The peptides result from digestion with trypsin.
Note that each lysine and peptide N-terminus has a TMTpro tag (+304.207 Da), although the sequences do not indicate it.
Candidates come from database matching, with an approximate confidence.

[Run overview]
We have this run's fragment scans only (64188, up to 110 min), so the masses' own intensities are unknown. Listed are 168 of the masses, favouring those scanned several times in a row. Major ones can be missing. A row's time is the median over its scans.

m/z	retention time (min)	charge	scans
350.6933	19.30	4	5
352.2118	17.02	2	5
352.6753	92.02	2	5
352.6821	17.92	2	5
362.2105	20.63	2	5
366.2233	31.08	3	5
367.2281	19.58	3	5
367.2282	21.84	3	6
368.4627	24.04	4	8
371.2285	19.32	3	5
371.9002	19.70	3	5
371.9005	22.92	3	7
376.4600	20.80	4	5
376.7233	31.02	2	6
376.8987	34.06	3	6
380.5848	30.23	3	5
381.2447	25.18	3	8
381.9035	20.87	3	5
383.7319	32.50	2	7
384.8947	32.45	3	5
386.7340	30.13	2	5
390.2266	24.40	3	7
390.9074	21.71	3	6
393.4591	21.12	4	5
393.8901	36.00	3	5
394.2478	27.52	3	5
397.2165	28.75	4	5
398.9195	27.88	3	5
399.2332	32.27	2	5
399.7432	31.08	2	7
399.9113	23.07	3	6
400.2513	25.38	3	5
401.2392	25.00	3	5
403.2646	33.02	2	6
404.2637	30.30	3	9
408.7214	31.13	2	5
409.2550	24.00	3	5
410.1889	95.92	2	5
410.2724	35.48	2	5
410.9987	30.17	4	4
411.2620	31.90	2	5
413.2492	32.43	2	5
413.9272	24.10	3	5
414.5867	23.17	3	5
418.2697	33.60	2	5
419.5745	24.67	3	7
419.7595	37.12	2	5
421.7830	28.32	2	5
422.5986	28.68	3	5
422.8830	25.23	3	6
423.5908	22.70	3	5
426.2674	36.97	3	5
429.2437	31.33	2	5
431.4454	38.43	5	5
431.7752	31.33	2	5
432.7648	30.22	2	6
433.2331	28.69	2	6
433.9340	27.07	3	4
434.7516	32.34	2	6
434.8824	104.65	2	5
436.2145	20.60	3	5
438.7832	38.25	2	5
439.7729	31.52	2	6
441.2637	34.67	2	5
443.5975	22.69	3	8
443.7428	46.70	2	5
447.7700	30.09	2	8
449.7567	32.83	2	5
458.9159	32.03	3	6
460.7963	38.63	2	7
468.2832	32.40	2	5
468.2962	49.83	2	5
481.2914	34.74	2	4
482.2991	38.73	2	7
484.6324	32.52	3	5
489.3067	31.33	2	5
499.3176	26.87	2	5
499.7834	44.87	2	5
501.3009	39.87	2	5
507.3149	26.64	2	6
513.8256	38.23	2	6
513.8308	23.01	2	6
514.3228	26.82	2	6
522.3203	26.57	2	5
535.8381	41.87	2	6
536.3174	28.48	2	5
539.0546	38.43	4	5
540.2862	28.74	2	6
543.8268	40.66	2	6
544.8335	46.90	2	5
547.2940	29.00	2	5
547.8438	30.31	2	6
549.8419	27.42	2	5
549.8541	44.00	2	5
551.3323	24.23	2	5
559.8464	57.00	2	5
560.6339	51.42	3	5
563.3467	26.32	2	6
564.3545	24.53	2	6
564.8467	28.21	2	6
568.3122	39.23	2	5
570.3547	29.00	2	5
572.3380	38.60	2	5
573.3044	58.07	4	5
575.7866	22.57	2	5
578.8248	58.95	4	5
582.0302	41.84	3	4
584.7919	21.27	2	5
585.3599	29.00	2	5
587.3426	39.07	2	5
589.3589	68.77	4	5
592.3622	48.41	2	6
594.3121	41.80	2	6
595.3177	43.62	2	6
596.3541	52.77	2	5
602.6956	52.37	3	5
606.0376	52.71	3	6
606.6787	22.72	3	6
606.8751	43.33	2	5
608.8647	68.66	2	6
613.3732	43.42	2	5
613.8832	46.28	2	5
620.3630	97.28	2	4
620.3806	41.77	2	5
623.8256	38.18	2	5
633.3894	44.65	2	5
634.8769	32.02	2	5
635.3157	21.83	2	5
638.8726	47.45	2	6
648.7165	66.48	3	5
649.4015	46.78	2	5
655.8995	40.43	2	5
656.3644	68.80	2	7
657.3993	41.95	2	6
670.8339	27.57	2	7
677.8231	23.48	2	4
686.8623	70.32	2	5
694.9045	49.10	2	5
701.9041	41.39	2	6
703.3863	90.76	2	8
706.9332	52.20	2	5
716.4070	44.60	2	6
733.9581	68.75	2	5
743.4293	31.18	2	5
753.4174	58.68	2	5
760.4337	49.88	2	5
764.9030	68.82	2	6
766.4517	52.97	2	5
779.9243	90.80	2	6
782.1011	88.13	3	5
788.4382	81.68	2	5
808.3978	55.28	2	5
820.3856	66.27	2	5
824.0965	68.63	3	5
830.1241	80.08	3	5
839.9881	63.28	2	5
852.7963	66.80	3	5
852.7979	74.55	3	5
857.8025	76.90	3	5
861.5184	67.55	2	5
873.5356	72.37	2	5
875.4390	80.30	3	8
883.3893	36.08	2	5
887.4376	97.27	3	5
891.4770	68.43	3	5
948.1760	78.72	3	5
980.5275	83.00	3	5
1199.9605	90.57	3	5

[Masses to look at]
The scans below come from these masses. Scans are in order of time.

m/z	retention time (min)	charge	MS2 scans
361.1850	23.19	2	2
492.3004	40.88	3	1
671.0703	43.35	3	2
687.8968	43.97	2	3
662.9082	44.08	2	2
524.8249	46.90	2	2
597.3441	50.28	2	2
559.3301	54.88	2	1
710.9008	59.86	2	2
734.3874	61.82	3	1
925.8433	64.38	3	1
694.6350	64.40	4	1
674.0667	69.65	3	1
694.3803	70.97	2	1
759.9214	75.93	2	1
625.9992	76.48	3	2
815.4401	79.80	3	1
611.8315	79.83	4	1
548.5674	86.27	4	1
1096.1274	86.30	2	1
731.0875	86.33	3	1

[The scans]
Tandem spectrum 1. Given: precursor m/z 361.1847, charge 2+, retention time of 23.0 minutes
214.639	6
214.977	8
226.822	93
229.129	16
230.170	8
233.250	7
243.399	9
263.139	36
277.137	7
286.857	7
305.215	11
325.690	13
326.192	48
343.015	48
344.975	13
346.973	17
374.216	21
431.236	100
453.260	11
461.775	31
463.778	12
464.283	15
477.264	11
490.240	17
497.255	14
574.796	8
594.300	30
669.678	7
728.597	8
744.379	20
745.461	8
Peptide call: not identified

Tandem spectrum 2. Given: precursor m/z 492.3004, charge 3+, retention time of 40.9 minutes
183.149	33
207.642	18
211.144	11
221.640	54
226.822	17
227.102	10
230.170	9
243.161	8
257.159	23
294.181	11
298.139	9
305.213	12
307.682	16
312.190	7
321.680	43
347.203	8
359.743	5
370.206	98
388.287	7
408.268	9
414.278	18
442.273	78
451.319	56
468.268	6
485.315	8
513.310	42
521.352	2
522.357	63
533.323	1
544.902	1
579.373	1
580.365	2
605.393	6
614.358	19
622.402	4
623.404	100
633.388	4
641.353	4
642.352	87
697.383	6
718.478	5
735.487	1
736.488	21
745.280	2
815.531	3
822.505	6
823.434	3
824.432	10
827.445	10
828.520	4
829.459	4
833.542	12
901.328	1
Peptide call: HAEPLTAK (99%)
Annotated peaks:
| m/z | ion |
|---|---|
| 183.149 | internal PL-CO |
| 211.144 | internal PL |
| 221.640 | b1^2 |
| 227.102 | internal EP |
| 257.159 | b2^2 |
| 294.181 | internal PLT-H2O |
| 298.139 | internal AEP |
| 305.213 | cleaved tag |
| 312.190 | internal PLT |
| 321.680 | b3^2 |
| 359.743 | y4-H2O^2 |
| 370.206 | b4^2 |
| 408.268 | y5-H2O^2 |
| 414.278 | a1 |
| 442.273 | b1 |
| 451.319 | y1 |
| 468.268 | b6-H2O^2 |
| 485.315 | a2 |
| 513.310 | b2 |
| 522.357 | y2 |
| 605.393 | y3-H2O |
| 614.358 | a3 |
| 623.404 | y3 |
| 642.352 | b3 |
| 718.478 | y4-H2O |
| 736.488 | y4 |
| 815.531 | y5-H2O |
| 833.542 | y5 |

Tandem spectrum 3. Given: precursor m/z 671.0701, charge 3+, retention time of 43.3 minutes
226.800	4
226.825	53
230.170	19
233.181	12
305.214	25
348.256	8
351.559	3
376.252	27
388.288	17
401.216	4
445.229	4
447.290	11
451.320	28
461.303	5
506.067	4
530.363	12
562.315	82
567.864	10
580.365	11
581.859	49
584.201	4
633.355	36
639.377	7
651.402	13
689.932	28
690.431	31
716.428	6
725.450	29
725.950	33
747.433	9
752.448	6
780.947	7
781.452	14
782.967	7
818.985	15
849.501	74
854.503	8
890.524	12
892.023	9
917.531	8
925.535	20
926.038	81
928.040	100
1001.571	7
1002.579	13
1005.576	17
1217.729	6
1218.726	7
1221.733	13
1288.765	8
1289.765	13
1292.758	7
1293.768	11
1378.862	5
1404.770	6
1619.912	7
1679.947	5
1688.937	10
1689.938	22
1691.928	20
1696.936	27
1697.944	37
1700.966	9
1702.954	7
Peptide call: AADAPKPTAEK (99%)
Annotated peaks:
| m/z | ion |
|---|---|
| 305.214 | cleaved tag |
| 348.256 | a1 |
| 376.252 | b1 |
| 447.290 | b2 |
| 451.320 | y1 |
| 562.315 | b3 |
| 580.365 | y2 |
| 581.859 | b6^2 |
| 633.355 | b4 |
| 651.402 | y3 |
| 689.932 | y7^2 |
| 690.431 | y7^2 M+1 |
| 716.428 | b9^2 |
| 725.450 | y8^2 |
| 725.950 | y8^2 M+1 |
| 752.448 | y4 |
| 780.947 | b10^2 |
| 782.967 | y9^2 |
| 849.501 | y5 |
| 1378.862 | y7 |

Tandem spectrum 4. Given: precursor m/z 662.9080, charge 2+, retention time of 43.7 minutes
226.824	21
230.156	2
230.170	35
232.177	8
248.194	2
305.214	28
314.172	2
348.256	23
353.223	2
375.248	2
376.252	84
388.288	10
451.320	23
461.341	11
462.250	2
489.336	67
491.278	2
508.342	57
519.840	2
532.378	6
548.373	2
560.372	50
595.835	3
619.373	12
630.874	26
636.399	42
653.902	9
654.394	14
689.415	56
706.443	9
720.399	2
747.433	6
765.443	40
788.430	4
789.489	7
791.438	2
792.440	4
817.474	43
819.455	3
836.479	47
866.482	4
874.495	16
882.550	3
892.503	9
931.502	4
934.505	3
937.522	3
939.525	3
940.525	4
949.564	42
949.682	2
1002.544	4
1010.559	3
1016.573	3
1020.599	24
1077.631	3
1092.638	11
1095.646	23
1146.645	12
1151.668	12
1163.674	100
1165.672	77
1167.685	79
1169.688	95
Peptide call: ALAEQGK (99%)
Annotated peaks:
| m/z | ion |
|---|---|
| 305.214 | cleaved tag |
| 314.172 | internal LAE |
| 348.256 | a1 |
| 376.252 | b1 |
| 451.320 | y1 |
| 461.341 | a2 |
| 489.336 | b2 |
| 508.342 | y2 |
| 532.378 | a3 |
| 560.372 | b3 |
| 619.373 | y3-NH3 |
| 636.399 | y3 |
| 653.902 | precursor-H2O^2 |
| 654.394 | precursor-NH3^2 |
| 689.415 | b4 |
| 747.433 | y4-H2O |
| 765.443 | y4 |
| 817.474 | b5 |
| 819.455 | y5-NH3 |
| 836.479 | y5 |
| 874.495 | b6 |
| 949.564 | y6 |

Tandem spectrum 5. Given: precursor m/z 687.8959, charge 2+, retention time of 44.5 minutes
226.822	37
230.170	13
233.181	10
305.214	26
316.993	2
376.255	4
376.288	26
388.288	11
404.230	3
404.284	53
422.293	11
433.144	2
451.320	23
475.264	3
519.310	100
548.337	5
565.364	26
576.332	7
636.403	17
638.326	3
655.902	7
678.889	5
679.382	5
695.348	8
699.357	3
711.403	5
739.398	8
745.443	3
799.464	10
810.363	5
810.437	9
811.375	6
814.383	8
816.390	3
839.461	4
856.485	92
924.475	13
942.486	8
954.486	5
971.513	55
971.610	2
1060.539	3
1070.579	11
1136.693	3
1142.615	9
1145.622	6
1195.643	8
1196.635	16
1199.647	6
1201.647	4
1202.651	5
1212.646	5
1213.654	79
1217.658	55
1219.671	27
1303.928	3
Peptide call: VN(deam)GYANK (99%)
Annotated peaks:
| m/z | ion |
|---|---|
| 305.214 | cleaved tag |
| 376.288 | a1 |
| 404.284 | b1 |
| 451.320 | y1 |
| 519.310 | b2 |
| 548.337 | a3 |
| 565.364 | y2 |
| 576.332 | b3 |
| 636.403 | y3 |
| 678.889 | precursor-H2O^2 |
| 679.382 | precursor-NH3^2 |
| 711.403 | a4 |
| 739.398 | b4 |
| 799.464 | y4 |
| 810.437 | b5 |
| 839.461 | y5-NH3 |
| 856.485 | y5 |
| 924.475 | b6 |
| 954.486 | y6-NH3 |
| 971.513 | y6 |

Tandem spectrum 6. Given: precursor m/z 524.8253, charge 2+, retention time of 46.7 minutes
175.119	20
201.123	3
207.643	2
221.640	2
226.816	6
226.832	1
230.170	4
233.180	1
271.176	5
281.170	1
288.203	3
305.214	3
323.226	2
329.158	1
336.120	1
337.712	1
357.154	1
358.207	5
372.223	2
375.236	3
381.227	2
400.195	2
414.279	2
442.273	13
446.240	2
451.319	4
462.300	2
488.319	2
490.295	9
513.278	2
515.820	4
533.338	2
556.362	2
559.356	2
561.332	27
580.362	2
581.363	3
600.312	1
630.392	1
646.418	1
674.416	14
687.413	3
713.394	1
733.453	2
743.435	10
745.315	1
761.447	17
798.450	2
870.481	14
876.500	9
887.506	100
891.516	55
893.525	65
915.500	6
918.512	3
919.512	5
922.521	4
Peptide call: GGAALSIR (99%)
Annotated peaks:
| m/z | ion |
|---|---|
| 175.119 | y1 |
| 271.176 | y2-NH3 |
| 288.203 | y2 |
| 305.214 | cleaved tag |
| 358.207 | y3-NH3 |
| 375.236 | y3 |
| 462.300 | a3 |
| 488.319 | y4 |
| 490.295 | b3 |
| 515.820 | precursor-H2O^2 |
| 533.338 | a4 |
| 559.356 | y5 |
| 561.332 | b4 |
| 630.392 | y6 |
| 646.418 | a5 |
| 674.416 | b5 |
| 687.413 | y7 |
| 733.453 | a6 |
| 743.435 | b6-H2O |
| 761.447 | b6 |

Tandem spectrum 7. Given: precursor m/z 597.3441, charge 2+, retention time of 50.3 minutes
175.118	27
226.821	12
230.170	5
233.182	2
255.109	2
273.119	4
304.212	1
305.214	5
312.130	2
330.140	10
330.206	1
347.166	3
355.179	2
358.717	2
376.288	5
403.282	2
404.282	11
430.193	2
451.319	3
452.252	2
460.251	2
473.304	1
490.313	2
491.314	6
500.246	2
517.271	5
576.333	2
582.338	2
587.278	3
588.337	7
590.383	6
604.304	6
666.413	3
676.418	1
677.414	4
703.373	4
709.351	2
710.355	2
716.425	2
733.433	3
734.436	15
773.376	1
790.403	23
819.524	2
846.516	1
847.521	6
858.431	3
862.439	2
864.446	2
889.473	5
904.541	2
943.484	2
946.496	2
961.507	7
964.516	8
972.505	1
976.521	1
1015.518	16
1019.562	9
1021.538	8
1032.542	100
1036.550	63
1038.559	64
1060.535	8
Peptide call: VSVSGLGDR (99%)
Annotated peaks:
| m/z | ion |
|---|---|
| 175.118 | y1 |
| 273.119 | y2-NH3 |
| 305.214 | cleaved tag |
| 330.140 | y3-NH3 |
| 347.166 | y3 |
| 376.288 | a1 |
| 404.282 | b1 |
| 460.251 | y4 |
| 473.304 | b2-H2O |
| 491.314 | b2 |
| 500.246 | y5-NH3 |
| 517.271 | y5 |
| 587.278 | y6-NH3 |
| 588.337 | precursor-H2O^2 |
| 590.383 | b3 |
| 604.304 | y6 |
| 677.414 | b4 |
| 703.373 | y7 |
| 716.425 | b5-H2O |
| 734.436 | b5 |
| 773.376 | y8-NH3 |
| 790.403 | y8 |
| 819.524 | a6 |
| 847.521 | b6 |
| 904.541 | b7 |
| 1019.562 | b8 |

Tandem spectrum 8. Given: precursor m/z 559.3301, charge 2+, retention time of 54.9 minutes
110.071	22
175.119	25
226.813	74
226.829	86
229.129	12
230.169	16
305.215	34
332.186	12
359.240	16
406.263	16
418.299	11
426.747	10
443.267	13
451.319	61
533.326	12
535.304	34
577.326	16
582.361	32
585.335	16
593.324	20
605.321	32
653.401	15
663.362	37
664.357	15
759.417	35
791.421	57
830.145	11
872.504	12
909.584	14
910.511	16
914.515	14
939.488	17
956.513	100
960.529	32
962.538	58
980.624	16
Peptide call: IDPELAR (90%)
Annotated peaks:
| m/z | ion |
|---|---|
| 175.119 | y1 |
| 229.129 | y2-NH3 |
| 305.215 | cleaved tag |
| 359.240 | y3 |
| 418.299 | b1 |
| 533.326 | b2 |
| 585.335 | y5 |
| 759.417 | b4 |
| 872.504 | b5 |

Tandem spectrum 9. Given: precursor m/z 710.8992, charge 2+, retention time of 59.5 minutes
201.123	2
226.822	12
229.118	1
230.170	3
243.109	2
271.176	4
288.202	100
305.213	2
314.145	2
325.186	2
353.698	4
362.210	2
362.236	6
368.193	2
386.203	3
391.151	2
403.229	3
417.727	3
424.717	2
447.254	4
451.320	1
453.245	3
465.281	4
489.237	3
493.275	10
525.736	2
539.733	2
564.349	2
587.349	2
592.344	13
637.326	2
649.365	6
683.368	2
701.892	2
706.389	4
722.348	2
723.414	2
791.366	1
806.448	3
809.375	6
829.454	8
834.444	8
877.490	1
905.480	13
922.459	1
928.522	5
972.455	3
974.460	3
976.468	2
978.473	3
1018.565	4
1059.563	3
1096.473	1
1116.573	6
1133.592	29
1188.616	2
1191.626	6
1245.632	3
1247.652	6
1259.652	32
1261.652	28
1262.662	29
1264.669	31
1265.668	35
Peptide call: GMVGGQAIDLR (99%)
Annotated peaks:
| m/z | ion |
|---|---|
| 201.123 | internal ID-CO |
| 229.118 | internal ID |
| 243.109 | internal GGQ |
| 271.176 | y2-NH3 |
| 288.202 | y2 |
| 305.213 | cleaved tag |
| 314.145 | internal GGQA |
| 362.236 | b1 |
| 386.203 | y3-NH3 |
| 403.229 | y3 |
| 465.281 | a2 |
| 493.275 | b2 |
| 564.349 | a3 |
| 587.349 | y5 |
| 592.344 | b3 |
| 649.365 | b4 |
| 701.892 | precursor-H2O^2 |
| 706.389 | b5 |
| 806.448 | a6 |
| 829.454 | y8 |
| 834.444 | b6 |
| 877.490 | a7 |
| 905.480 | b7 |
| 928.522 | y9 |
| 1018.565 | b8 |
| 1059.563 | y10 |
| 1116.573 | b9-NH3 |
| 1133.592 | b9 |

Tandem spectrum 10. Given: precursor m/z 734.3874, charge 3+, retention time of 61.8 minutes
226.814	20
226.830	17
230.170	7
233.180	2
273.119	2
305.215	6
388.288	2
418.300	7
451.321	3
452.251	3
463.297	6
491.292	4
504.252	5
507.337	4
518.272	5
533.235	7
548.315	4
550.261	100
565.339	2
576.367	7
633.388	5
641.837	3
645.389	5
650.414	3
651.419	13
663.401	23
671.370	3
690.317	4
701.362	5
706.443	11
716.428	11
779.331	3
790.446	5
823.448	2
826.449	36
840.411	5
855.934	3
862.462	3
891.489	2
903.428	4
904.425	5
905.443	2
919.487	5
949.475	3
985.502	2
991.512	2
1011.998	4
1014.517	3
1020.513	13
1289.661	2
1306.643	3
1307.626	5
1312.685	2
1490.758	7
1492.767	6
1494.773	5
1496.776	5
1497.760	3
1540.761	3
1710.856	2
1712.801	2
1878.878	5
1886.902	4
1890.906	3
Peptide call: WGIEEAKNDPYDR (99%)
Annotated peaks:
| m/z | ion |
|---|---|
| 273.119 | y2-NH3 |
| 305.215 | cleaved tag |
| 463.297 | a1 |
| 491.292 | b1 |
| 533.235 | y4-NH3 |
| 548.315 | b2 |
| 550.261 | y4 |
| 633.388 | internal EAK |
| 641.837 | y8^2 |
| 779.331 | y6 |
| 790.446 | b4 |
| 826.449 | b9^2 |
| 855.934 | y12^2 |
| 891.489 | a5 |
| 919.487 | b5 |
| 1540.761 | y10 |
| 1710.856 | y12 |

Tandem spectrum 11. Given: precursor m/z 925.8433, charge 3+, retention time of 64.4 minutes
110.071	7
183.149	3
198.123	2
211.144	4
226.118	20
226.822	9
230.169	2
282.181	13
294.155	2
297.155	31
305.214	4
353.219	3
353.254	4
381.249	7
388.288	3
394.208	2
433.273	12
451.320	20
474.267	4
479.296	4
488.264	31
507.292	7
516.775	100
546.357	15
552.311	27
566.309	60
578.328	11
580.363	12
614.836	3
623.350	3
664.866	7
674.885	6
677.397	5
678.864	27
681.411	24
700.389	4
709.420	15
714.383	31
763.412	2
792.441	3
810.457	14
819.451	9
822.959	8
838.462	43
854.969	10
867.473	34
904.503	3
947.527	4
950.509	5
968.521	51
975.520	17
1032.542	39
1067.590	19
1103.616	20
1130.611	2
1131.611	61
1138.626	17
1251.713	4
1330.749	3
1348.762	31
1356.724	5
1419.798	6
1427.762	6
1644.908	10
Peptide call: QIYEHGVPQAPLAVTGETEK (99%)
Annotated peaks:
| m/z | ion |
|---|---|
| 110.071 | immonium H |
| 183.149 | internal PL-CO |
| 198.123 | internal PQ-CO |
| 211.144 | internal PL |
| 226.118 | internal PQ |
| 282.181 | internal APL |
| 294.155 | internal HGV |
| 297.155 | internal PQA |
| 305.214 | cleaved tag |
| 353.219 | internal APLA |
| 381.249 | internal PLAV |
| 394.208 | internal PQAP |
| 433.273 | b1 |
| 451.320 | y1 |
| 488.264 | b5^2 |
| 507.292 | internal PQAPL |
| 516.775 | b6^2 |
| 546.357 | b2 |
| 566.309 | b7^2 |
| 578.328 | internal PQAPLA |
| 580.363 | y2 |
| 614.836 | b8^2 |
| 674.885 | y10^2 |
| 678.864 | b9^2 |
| 681.411 | y3 |
| 709.420 | b3 |
| 714.383 | b10^2 |
| 792.441 | y4-H2O |
| 810.457 | y4 |
| 819.451 | b12^2 |
| 822.959 | y13^2 |
| 838.462 | b4 |
| 854.969 | b13^2 |
| 867.473 | y5 |
| 904.503 | b14^2 |
| 947.527 | a5 |
| 950.509 | y6-H2O |
| 968.521 | y6 |
| 975.520 | b5 |
| 1032.542 | b6 |
| 1067.590 | y7 |
| 1103.616 | a7 |
| 1131.611 | b7 |
| 1138.626 | y8 |
| 1251.713 | y9 |
| 1330.749 | y10-H2O |
| 1348.762 | y10 |
| 1356.724 | b9 |
| 1419.798 | y11 |
| 1427.762 | b10 |
| 1644.908 | y13 |

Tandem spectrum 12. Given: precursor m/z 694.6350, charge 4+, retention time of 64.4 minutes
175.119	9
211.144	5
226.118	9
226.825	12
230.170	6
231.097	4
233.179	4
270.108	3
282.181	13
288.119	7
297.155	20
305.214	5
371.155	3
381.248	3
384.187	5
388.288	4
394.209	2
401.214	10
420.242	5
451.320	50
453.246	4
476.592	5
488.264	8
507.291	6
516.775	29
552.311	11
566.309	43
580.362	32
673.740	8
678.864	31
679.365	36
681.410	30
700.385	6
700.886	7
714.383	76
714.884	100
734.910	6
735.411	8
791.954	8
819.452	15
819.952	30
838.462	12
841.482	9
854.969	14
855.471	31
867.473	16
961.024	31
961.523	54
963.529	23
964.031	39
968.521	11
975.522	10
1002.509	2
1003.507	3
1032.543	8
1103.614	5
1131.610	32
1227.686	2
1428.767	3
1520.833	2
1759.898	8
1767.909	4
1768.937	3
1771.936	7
Same neutral mass as scan 11, in a different charge state and at about the same time. The peaks in common include scan 11's b10^2, b12^2, b13^2, y1, y2, y3, y5 and y6.
Peptide call: QIYEHGVPQAPLAVTGETEK (99%)
Annotated peaks:
| m/z | ion |
|---|---|
| 211.144 | internal PL |
| 226.118 | internal PQ |
| 231.097 | internal ET |
| 270.108 | internal TGE-H2O |
| 282.181 | internal APL |
| 288.119 | internal TGE |
| 297.155 | internal PQA |
| 305.214 | cleaved tag |
| 381.248 | internal PLAV |
| 394.209 | internal PQAP |
| 451.320 | y1 |
| 488.264 | b5^2 |
| 507.291 | internal PQAPL |
| 516.775 | b6^2 |
| 566.309 | b7^2 |
| 580.362 | y2 |
| 678.864 | b9^2 |
| 679.365 | b9^2 M+1 |
| 681.410 | y3 |
| 714.383 | b10^2 |
| 714.884 | b10^2 M+1 |
| 819.452 | b12^2 |
| 838.462 | b4 |
| 854.969 | b13^2 |
| 867.473 | y5 |
| 961.024 | y16-NH3^2 |
| 961.523 | y16-NH3^2 M+1 |
| 968.521 | y6 |
| 975.522 | b5 |
| 1032.543 | b6 |
| 1103.614 | a7 |
| 1131.610 | b7 |

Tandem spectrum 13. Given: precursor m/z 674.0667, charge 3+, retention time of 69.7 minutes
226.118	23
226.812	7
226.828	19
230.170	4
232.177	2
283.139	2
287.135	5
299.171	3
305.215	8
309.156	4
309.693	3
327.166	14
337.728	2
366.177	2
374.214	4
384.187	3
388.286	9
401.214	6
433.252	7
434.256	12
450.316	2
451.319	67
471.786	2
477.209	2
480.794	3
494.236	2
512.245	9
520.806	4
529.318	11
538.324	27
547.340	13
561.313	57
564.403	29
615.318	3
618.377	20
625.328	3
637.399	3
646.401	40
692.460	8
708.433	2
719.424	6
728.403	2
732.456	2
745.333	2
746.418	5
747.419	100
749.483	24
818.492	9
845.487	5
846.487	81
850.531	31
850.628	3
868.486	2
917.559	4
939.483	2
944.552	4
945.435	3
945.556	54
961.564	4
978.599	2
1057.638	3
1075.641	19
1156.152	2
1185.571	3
Peptide call: ELAEVVPQTGQIK (99%)
Annotated peaks:
| m/z | ion |
|---|---|
| 226.118 | internal PQ |
| 287.135 | internal QTG |
| 299.171 | internal GQI |
| 305.215 | cleaved tag |
| 309.156 | internal PQT-H2O |
| 327.166 | internal PQT |
| 384.187 | internal PQTG |
| 434.256 | b1 |
| 451.319 | y1 |
| 480.794 | y6-H2O^2 |
| 512.245 | internal PQTGQ |
| 529.318 | y7-H2O^2 |
| 538.324 | y7^2 |
| 547.340 | b2 |
| 564.403 | y2 |
| 618.377 | b3 |
| 625.328 | internal PQTGQI |
| 637.399 | y9^2 |
| 692.460 | y3 |
| 719.424 | a4 |
| 732.456 | y4-NH3 |
| 747.419 | b4 |
| 749.483 | y4 |
| 818.492 | a5 |
| 846.487 | b5 |
| 850.531 | y5 |
| 917.559 | a6 |
| 945.556 | b6 |
| 961.564 | y6-NH3 |
| 1057.638 | y7-H2O |
| 1075.641 | y7 |

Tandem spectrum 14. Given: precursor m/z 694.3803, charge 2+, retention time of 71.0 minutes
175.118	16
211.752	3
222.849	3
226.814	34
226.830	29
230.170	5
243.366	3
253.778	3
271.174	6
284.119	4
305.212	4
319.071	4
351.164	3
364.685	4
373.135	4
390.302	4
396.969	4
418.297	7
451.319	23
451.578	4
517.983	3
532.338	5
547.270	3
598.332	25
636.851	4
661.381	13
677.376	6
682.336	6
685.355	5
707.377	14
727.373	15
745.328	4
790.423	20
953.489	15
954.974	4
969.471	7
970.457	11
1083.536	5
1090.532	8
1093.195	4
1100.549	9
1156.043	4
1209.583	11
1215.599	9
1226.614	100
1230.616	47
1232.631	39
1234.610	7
Peptide call: LNEEYFLR (99%)
Annotated peaks:
| m/z | ion |
|---|---|
| 175.118 | y1 |
| 271.174 | y2-NH3 |
| 305.212 | cleaved tag |
| 373.135 | internal NEE |
| 390.302 | a1 |
| 418.297 | b1 |
| 532.338 | b2 |
| 598.332 | y4 |
| 661.381 | b3 |
| 727.373 | y5 |
| 790.423 | b4 |
| 953.489 | b5 |
| 970.457 | y7 |
| 1083.536 | b6-NH3 |
| 1100.549 | b6 |

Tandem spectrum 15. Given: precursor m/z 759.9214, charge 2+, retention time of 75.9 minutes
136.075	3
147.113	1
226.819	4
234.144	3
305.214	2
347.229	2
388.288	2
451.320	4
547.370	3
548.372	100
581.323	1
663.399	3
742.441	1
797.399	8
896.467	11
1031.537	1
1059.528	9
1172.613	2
Peptide call: no reliable match

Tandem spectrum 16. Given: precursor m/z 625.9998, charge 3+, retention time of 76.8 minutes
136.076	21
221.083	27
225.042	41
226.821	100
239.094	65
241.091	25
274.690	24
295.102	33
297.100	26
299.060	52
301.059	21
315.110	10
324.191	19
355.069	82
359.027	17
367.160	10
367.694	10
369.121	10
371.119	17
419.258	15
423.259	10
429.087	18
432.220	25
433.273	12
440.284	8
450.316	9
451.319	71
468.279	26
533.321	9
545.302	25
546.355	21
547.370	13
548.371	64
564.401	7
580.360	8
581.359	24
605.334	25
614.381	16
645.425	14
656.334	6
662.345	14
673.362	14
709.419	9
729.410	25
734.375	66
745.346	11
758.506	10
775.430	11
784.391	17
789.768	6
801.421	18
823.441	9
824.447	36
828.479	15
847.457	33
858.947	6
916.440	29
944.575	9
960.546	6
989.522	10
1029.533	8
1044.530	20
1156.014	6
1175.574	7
Peptide call: NWELLDQQLGAER (99%)
Annotated peaks:
| m/z | ion |
|---|---|
| 419.258 | b1 |
| 432.220 | y4 |
| 545.302 | y5 |
| 605.334 | b2 |
| 656.334 | y6-NH3 |
| 673.362 | y6 |
| 734.375 | b3 |
| 784.391 | y7-NH3 |
| 801.421 | y7 |
| 847.457 | b4 |
| 916.440 | y8 |
| 960.546 | b5 |
| 1029.533 | y9 |
Looks chimeric with: YLQDYGMGPETPLGEPK (4+), giving y1 451.319, y2 548.371, b2 581.359, b3 709.419, b4 824.447, y6 944.575, b6 1044.530, b7 1175.574

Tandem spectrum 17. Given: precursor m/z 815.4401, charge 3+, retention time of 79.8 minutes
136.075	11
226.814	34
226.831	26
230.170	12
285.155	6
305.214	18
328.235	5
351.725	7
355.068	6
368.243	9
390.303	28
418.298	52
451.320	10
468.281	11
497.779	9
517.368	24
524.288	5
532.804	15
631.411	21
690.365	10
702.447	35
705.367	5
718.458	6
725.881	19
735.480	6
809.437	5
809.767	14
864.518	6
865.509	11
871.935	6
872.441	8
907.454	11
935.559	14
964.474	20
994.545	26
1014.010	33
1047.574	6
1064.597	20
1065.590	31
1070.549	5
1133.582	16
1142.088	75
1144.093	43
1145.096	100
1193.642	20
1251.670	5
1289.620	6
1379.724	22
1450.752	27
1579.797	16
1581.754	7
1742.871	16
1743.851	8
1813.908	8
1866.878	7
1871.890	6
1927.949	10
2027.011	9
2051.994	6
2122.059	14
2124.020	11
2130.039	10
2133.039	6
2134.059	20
Peptide call: IVNAYEAWEEAEQKR (99%)
Annotated peaks:
| m/z | ion |
|---|---|
| 136.075 | immonium Y |
| 285.155 | internal VNA |
| 305.214 | cleaved tag |
| 368.243 | y3^2 |
| 390.303 | a1 |
| 418.298 | b1 |
| 468.281 | y5^2 |
| 517.368 | b2 |
| 524.288 | y6-NH3^2 |
| 532.804 | y6^2 |
| 631.411 | b3 |
| 690.365 | y8^2 |
| 702.447 | b4 |
| 718.458 | y3-NH3 |
| 725.881 | y9^2 |
| 735.480 | y3 |
| 809.437 | precursor-H2O^3 |
| 809.767 | precursor-NH3^3 |
| 864.518 | y4 |
| 865.509 | b5 |
| 871.935 | y11^2 |
| 872.441 | y11^2 M+1 |
| 907.454 | y12^2 |
| 935.559 | y5 |
| 964.474 | y13^2 |
| 994.545 | b6 |
| 1014.010 | y14^2 |
| 1047.574 | b7-H2O |
| 1064.597 | y6 |
| 1065.590 | b7 |
| 1193.642 | y7 |
| 1251.670 | b8 |
| 1379.724 | y8 |
| 1450.752 | y9 |
| 1579.797 | y10 |
| 1742.871 | y11 |
| 1813.908 | y12 |
| 1927.949 | y13 |
| 2027.011 | y14 |

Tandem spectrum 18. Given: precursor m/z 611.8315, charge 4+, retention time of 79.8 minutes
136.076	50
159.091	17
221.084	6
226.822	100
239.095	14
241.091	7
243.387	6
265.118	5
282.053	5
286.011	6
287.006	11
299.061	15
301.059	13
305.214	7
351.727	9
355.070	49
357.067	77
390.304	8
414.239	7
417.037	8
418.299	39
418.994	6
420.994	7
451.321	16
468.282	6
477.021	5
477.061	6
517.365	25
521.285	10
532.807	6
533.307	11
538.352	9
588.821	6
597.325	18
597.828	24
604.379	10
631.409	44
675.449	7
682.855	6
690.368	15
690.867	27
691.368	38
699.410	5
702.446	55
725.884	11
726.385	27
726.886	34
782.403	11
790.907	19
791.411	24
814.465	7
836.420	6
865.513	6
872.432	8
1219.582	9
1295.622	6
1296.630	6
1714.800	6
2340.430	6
The same neutral mass as scan 17, in a different charge state and at about the same time. Recurring here: scan 17's b2, b3, b4, b5, y5^2, y6^2, y8^2 and y9^2.
Peptide call: IVNAYEAWEEAEQKR (99%)
Annotated peaks:
| m/z | ion |
|---|---|
| 136.076 | immonium Y |
| 159.091 | immonium W |
| 305.214 | cleaved tag |
| 390.304 | a1 |
| 418.299 | b1 |
| 468.282 | y5^2 |
| 517.365 | b2 |
| 532.807 | y6^2 |
| 597.325 | y7^2 |
| 597.828 | y7^2 M+1 |
| 631.409 | b3 |
| 690.368 | y8^2 |
| 702.446 | b4 |
| 725.884 | y9^2 |
| 865.513 | b5 |

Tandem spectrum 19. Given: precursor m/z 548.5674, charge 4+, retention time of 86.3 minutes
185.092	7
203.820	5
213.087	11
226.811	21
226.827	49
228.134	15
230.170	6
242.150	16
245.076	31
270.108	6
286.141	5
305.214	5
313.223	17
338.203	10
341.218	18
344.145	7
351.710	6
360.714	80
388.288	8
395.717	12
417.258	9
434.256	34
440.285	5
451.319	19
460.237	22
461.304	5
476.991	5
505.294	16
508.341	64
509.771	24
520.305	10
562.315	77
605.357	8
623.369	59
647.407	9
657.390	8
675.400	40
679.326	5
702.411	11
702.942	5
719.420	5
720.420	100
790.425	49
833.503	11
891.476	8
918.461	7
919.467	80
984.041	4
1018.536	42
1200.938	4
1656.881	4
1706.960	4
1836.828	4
Peptide call: EAGIDEVIAGVLPDGK (99%)
Annotated peaks:
| m/z | ion |
|---|---|
| 185.092 | internal PD-CO |
| 213.087 | internal PD |
| 228.134 | internal AGV |
| 242.150 | internal AGI |
| 245.076 | internal DE |
| 270.108 | internal PDG |
| 286.141 | internal GID |
| 305.214 | cleaved tag |
| 341.218 | internal VIAG |
| 344.145 | internal DEV |
| 351.710 | y4-H2O^2 |
| 360.714 | y4^2 |
| 417.258 | y5^2 |
| 434.256 | b1 |
| 451.319 | y1 |
| 505.294 | b2 |
| 508.341 | y2 |
| 562.315 | b3 |
| 605.357 | y3-H2O |
| 623.369 | y3 |
| 647.407 | a4 |
| 657.390 | b4-H2O |
| 675.400 | b4 |
| 702.411 | y4-H2O |
| 720.420 | y4 |
| 790.425 | b5 |
| 833.503 | y5 |
| 891.476 | a6 |
| 919.467 | b6 |
| 1018.536 | b7 |

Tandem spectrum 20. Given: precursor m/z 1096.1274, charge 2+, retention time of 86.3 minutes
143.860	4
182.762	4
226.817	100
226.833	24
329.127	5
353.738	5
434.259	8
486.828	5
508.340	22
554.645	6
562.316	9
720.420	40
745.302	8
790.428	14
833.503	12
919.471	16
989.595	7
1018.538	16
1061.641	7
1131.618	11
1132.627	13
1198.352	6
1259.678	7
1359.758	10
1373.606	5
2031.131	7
Same neutral mass as scan 19, at another charge and at about the same time. Recurring here: that scan's b1, b3, b5, b6, b7, y2, y4 and y5.
Peptide call: EAGIDEVIAGVLPDGK (99%)
Annotated peaks:
| m/z | ion |
|---|---|
| 434.259 | b1 |
| 508.340 | y2 |
| 562.316 | b3 |
| 720.420 | y4 |
| 790.428 | b5 |
| 833.503 | y5 |
| 919.471 | b6 |
| 989.595 | y7 |
| 1018.538 | b7 |
| 1131.618 | b8 |
| 1132.627 | b8 M+1 |
| 1259.678 | b10 |

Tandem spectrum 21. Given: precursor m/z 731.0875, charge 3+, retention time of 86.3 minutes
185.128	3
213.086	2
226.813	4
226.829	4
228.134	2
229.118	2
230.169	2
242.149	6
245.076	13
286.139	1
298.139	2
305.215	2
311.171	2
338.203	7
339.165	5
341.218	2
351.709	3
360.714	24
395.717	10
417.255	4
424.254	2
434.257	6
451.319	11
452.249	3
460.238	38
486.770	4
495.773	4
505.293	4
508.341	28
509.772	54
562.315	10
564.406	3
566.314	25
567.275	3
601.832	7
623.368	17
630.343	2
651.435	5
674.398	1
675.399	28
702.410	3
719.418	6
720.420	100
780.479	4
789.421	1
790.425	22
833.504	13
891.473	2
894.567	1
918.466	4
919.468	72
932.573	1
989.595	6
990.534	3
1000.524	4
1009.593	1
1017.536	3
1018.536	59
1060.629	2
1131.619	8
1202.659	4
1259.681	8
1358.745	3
Same neutral mass as scan 19, at another charge and at about the same time. Recurring here: that scan's b7, y1, y2, y3, y4, y4^2, y5 and y5^2.
Peptide call: EAGIDEVIAGVLPDGK (99%)
Annotated peaks:
| m/z | ion |
|---|---|
| 185.128 | internal IA |
| 213.086 | internal PD |
| 228.134 | internal AGV |
| 229.118 | internal ID |
| 242.149 | internal AGI |
| 245.076 | internal DE |
| 286.139 | internal GID |
| 305.215 | cleaved tag |
| 341.218 | internal VIAG |
| 351.709 | y4-H2O^2 |
| 360.714 | y4^2 |
| 417.255 | y5^2 |
| 434.257 | b1 |
| 451.319 | y1 |
| 505.293 | b2 |
| 508.341 | y2 |
| 562.315 | b3 |
| 623.368 | y3 |
| 675.399 | b4 |
| 702.410 | y4-H2O |
| 720.420 | y4 |
| 790.425 | b5 |
| 833.504 | y5 |
| 891.473 | a6 |
| 919.468 | b6 |
| 932.573 | y6 |
| 989.595 | y7 |
| 1000.524 | b7-H2O |
| 1018.536 | b7 |
| 1060.629 | y8 |
| 1131.619 | b8 |
| 1202.659 | b9 |
| 1259.681 | b10 |
| 1358.745 | b11 |

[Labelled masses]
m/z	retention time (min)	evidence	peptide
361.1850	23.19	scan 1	unassigned
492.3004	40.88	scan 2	HAEPLTAK
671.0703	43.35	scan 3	AADAPKPTAEK
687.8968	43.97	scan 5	VN(deam)GYANK
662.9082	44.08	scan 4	ALAEQGK
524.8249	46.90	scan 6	GGAALSIR
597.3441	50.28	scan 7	VSVSGLGDR
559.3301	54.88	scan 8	IDPELAR
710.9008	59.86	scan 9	GMVGGQAIDLR
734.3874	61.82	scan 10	WGIEEAKNDPYDR
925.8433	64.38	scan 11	QIYEHGVPQAPLAVTGETEK
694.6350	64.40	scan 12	QIYEHGVPQAPLAVTGETEK
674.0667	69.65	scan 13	ELAEVVPQTGQIK
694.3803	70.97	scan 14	LNEEYFLR
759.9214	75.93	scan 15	unassigned
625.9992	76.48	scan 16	NWELLDQQLGAER
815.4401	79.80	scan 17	IVNAYEAWEEAEQKR
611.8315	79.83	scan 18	IVNAYEAWEEAEQKR
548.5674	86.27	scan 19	EAGIDEVIAGVLPDGK
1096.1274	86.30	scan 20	EAGIDEVIAGVLPDGK
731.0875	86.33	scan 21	EAGIDEVIAGVLPDGK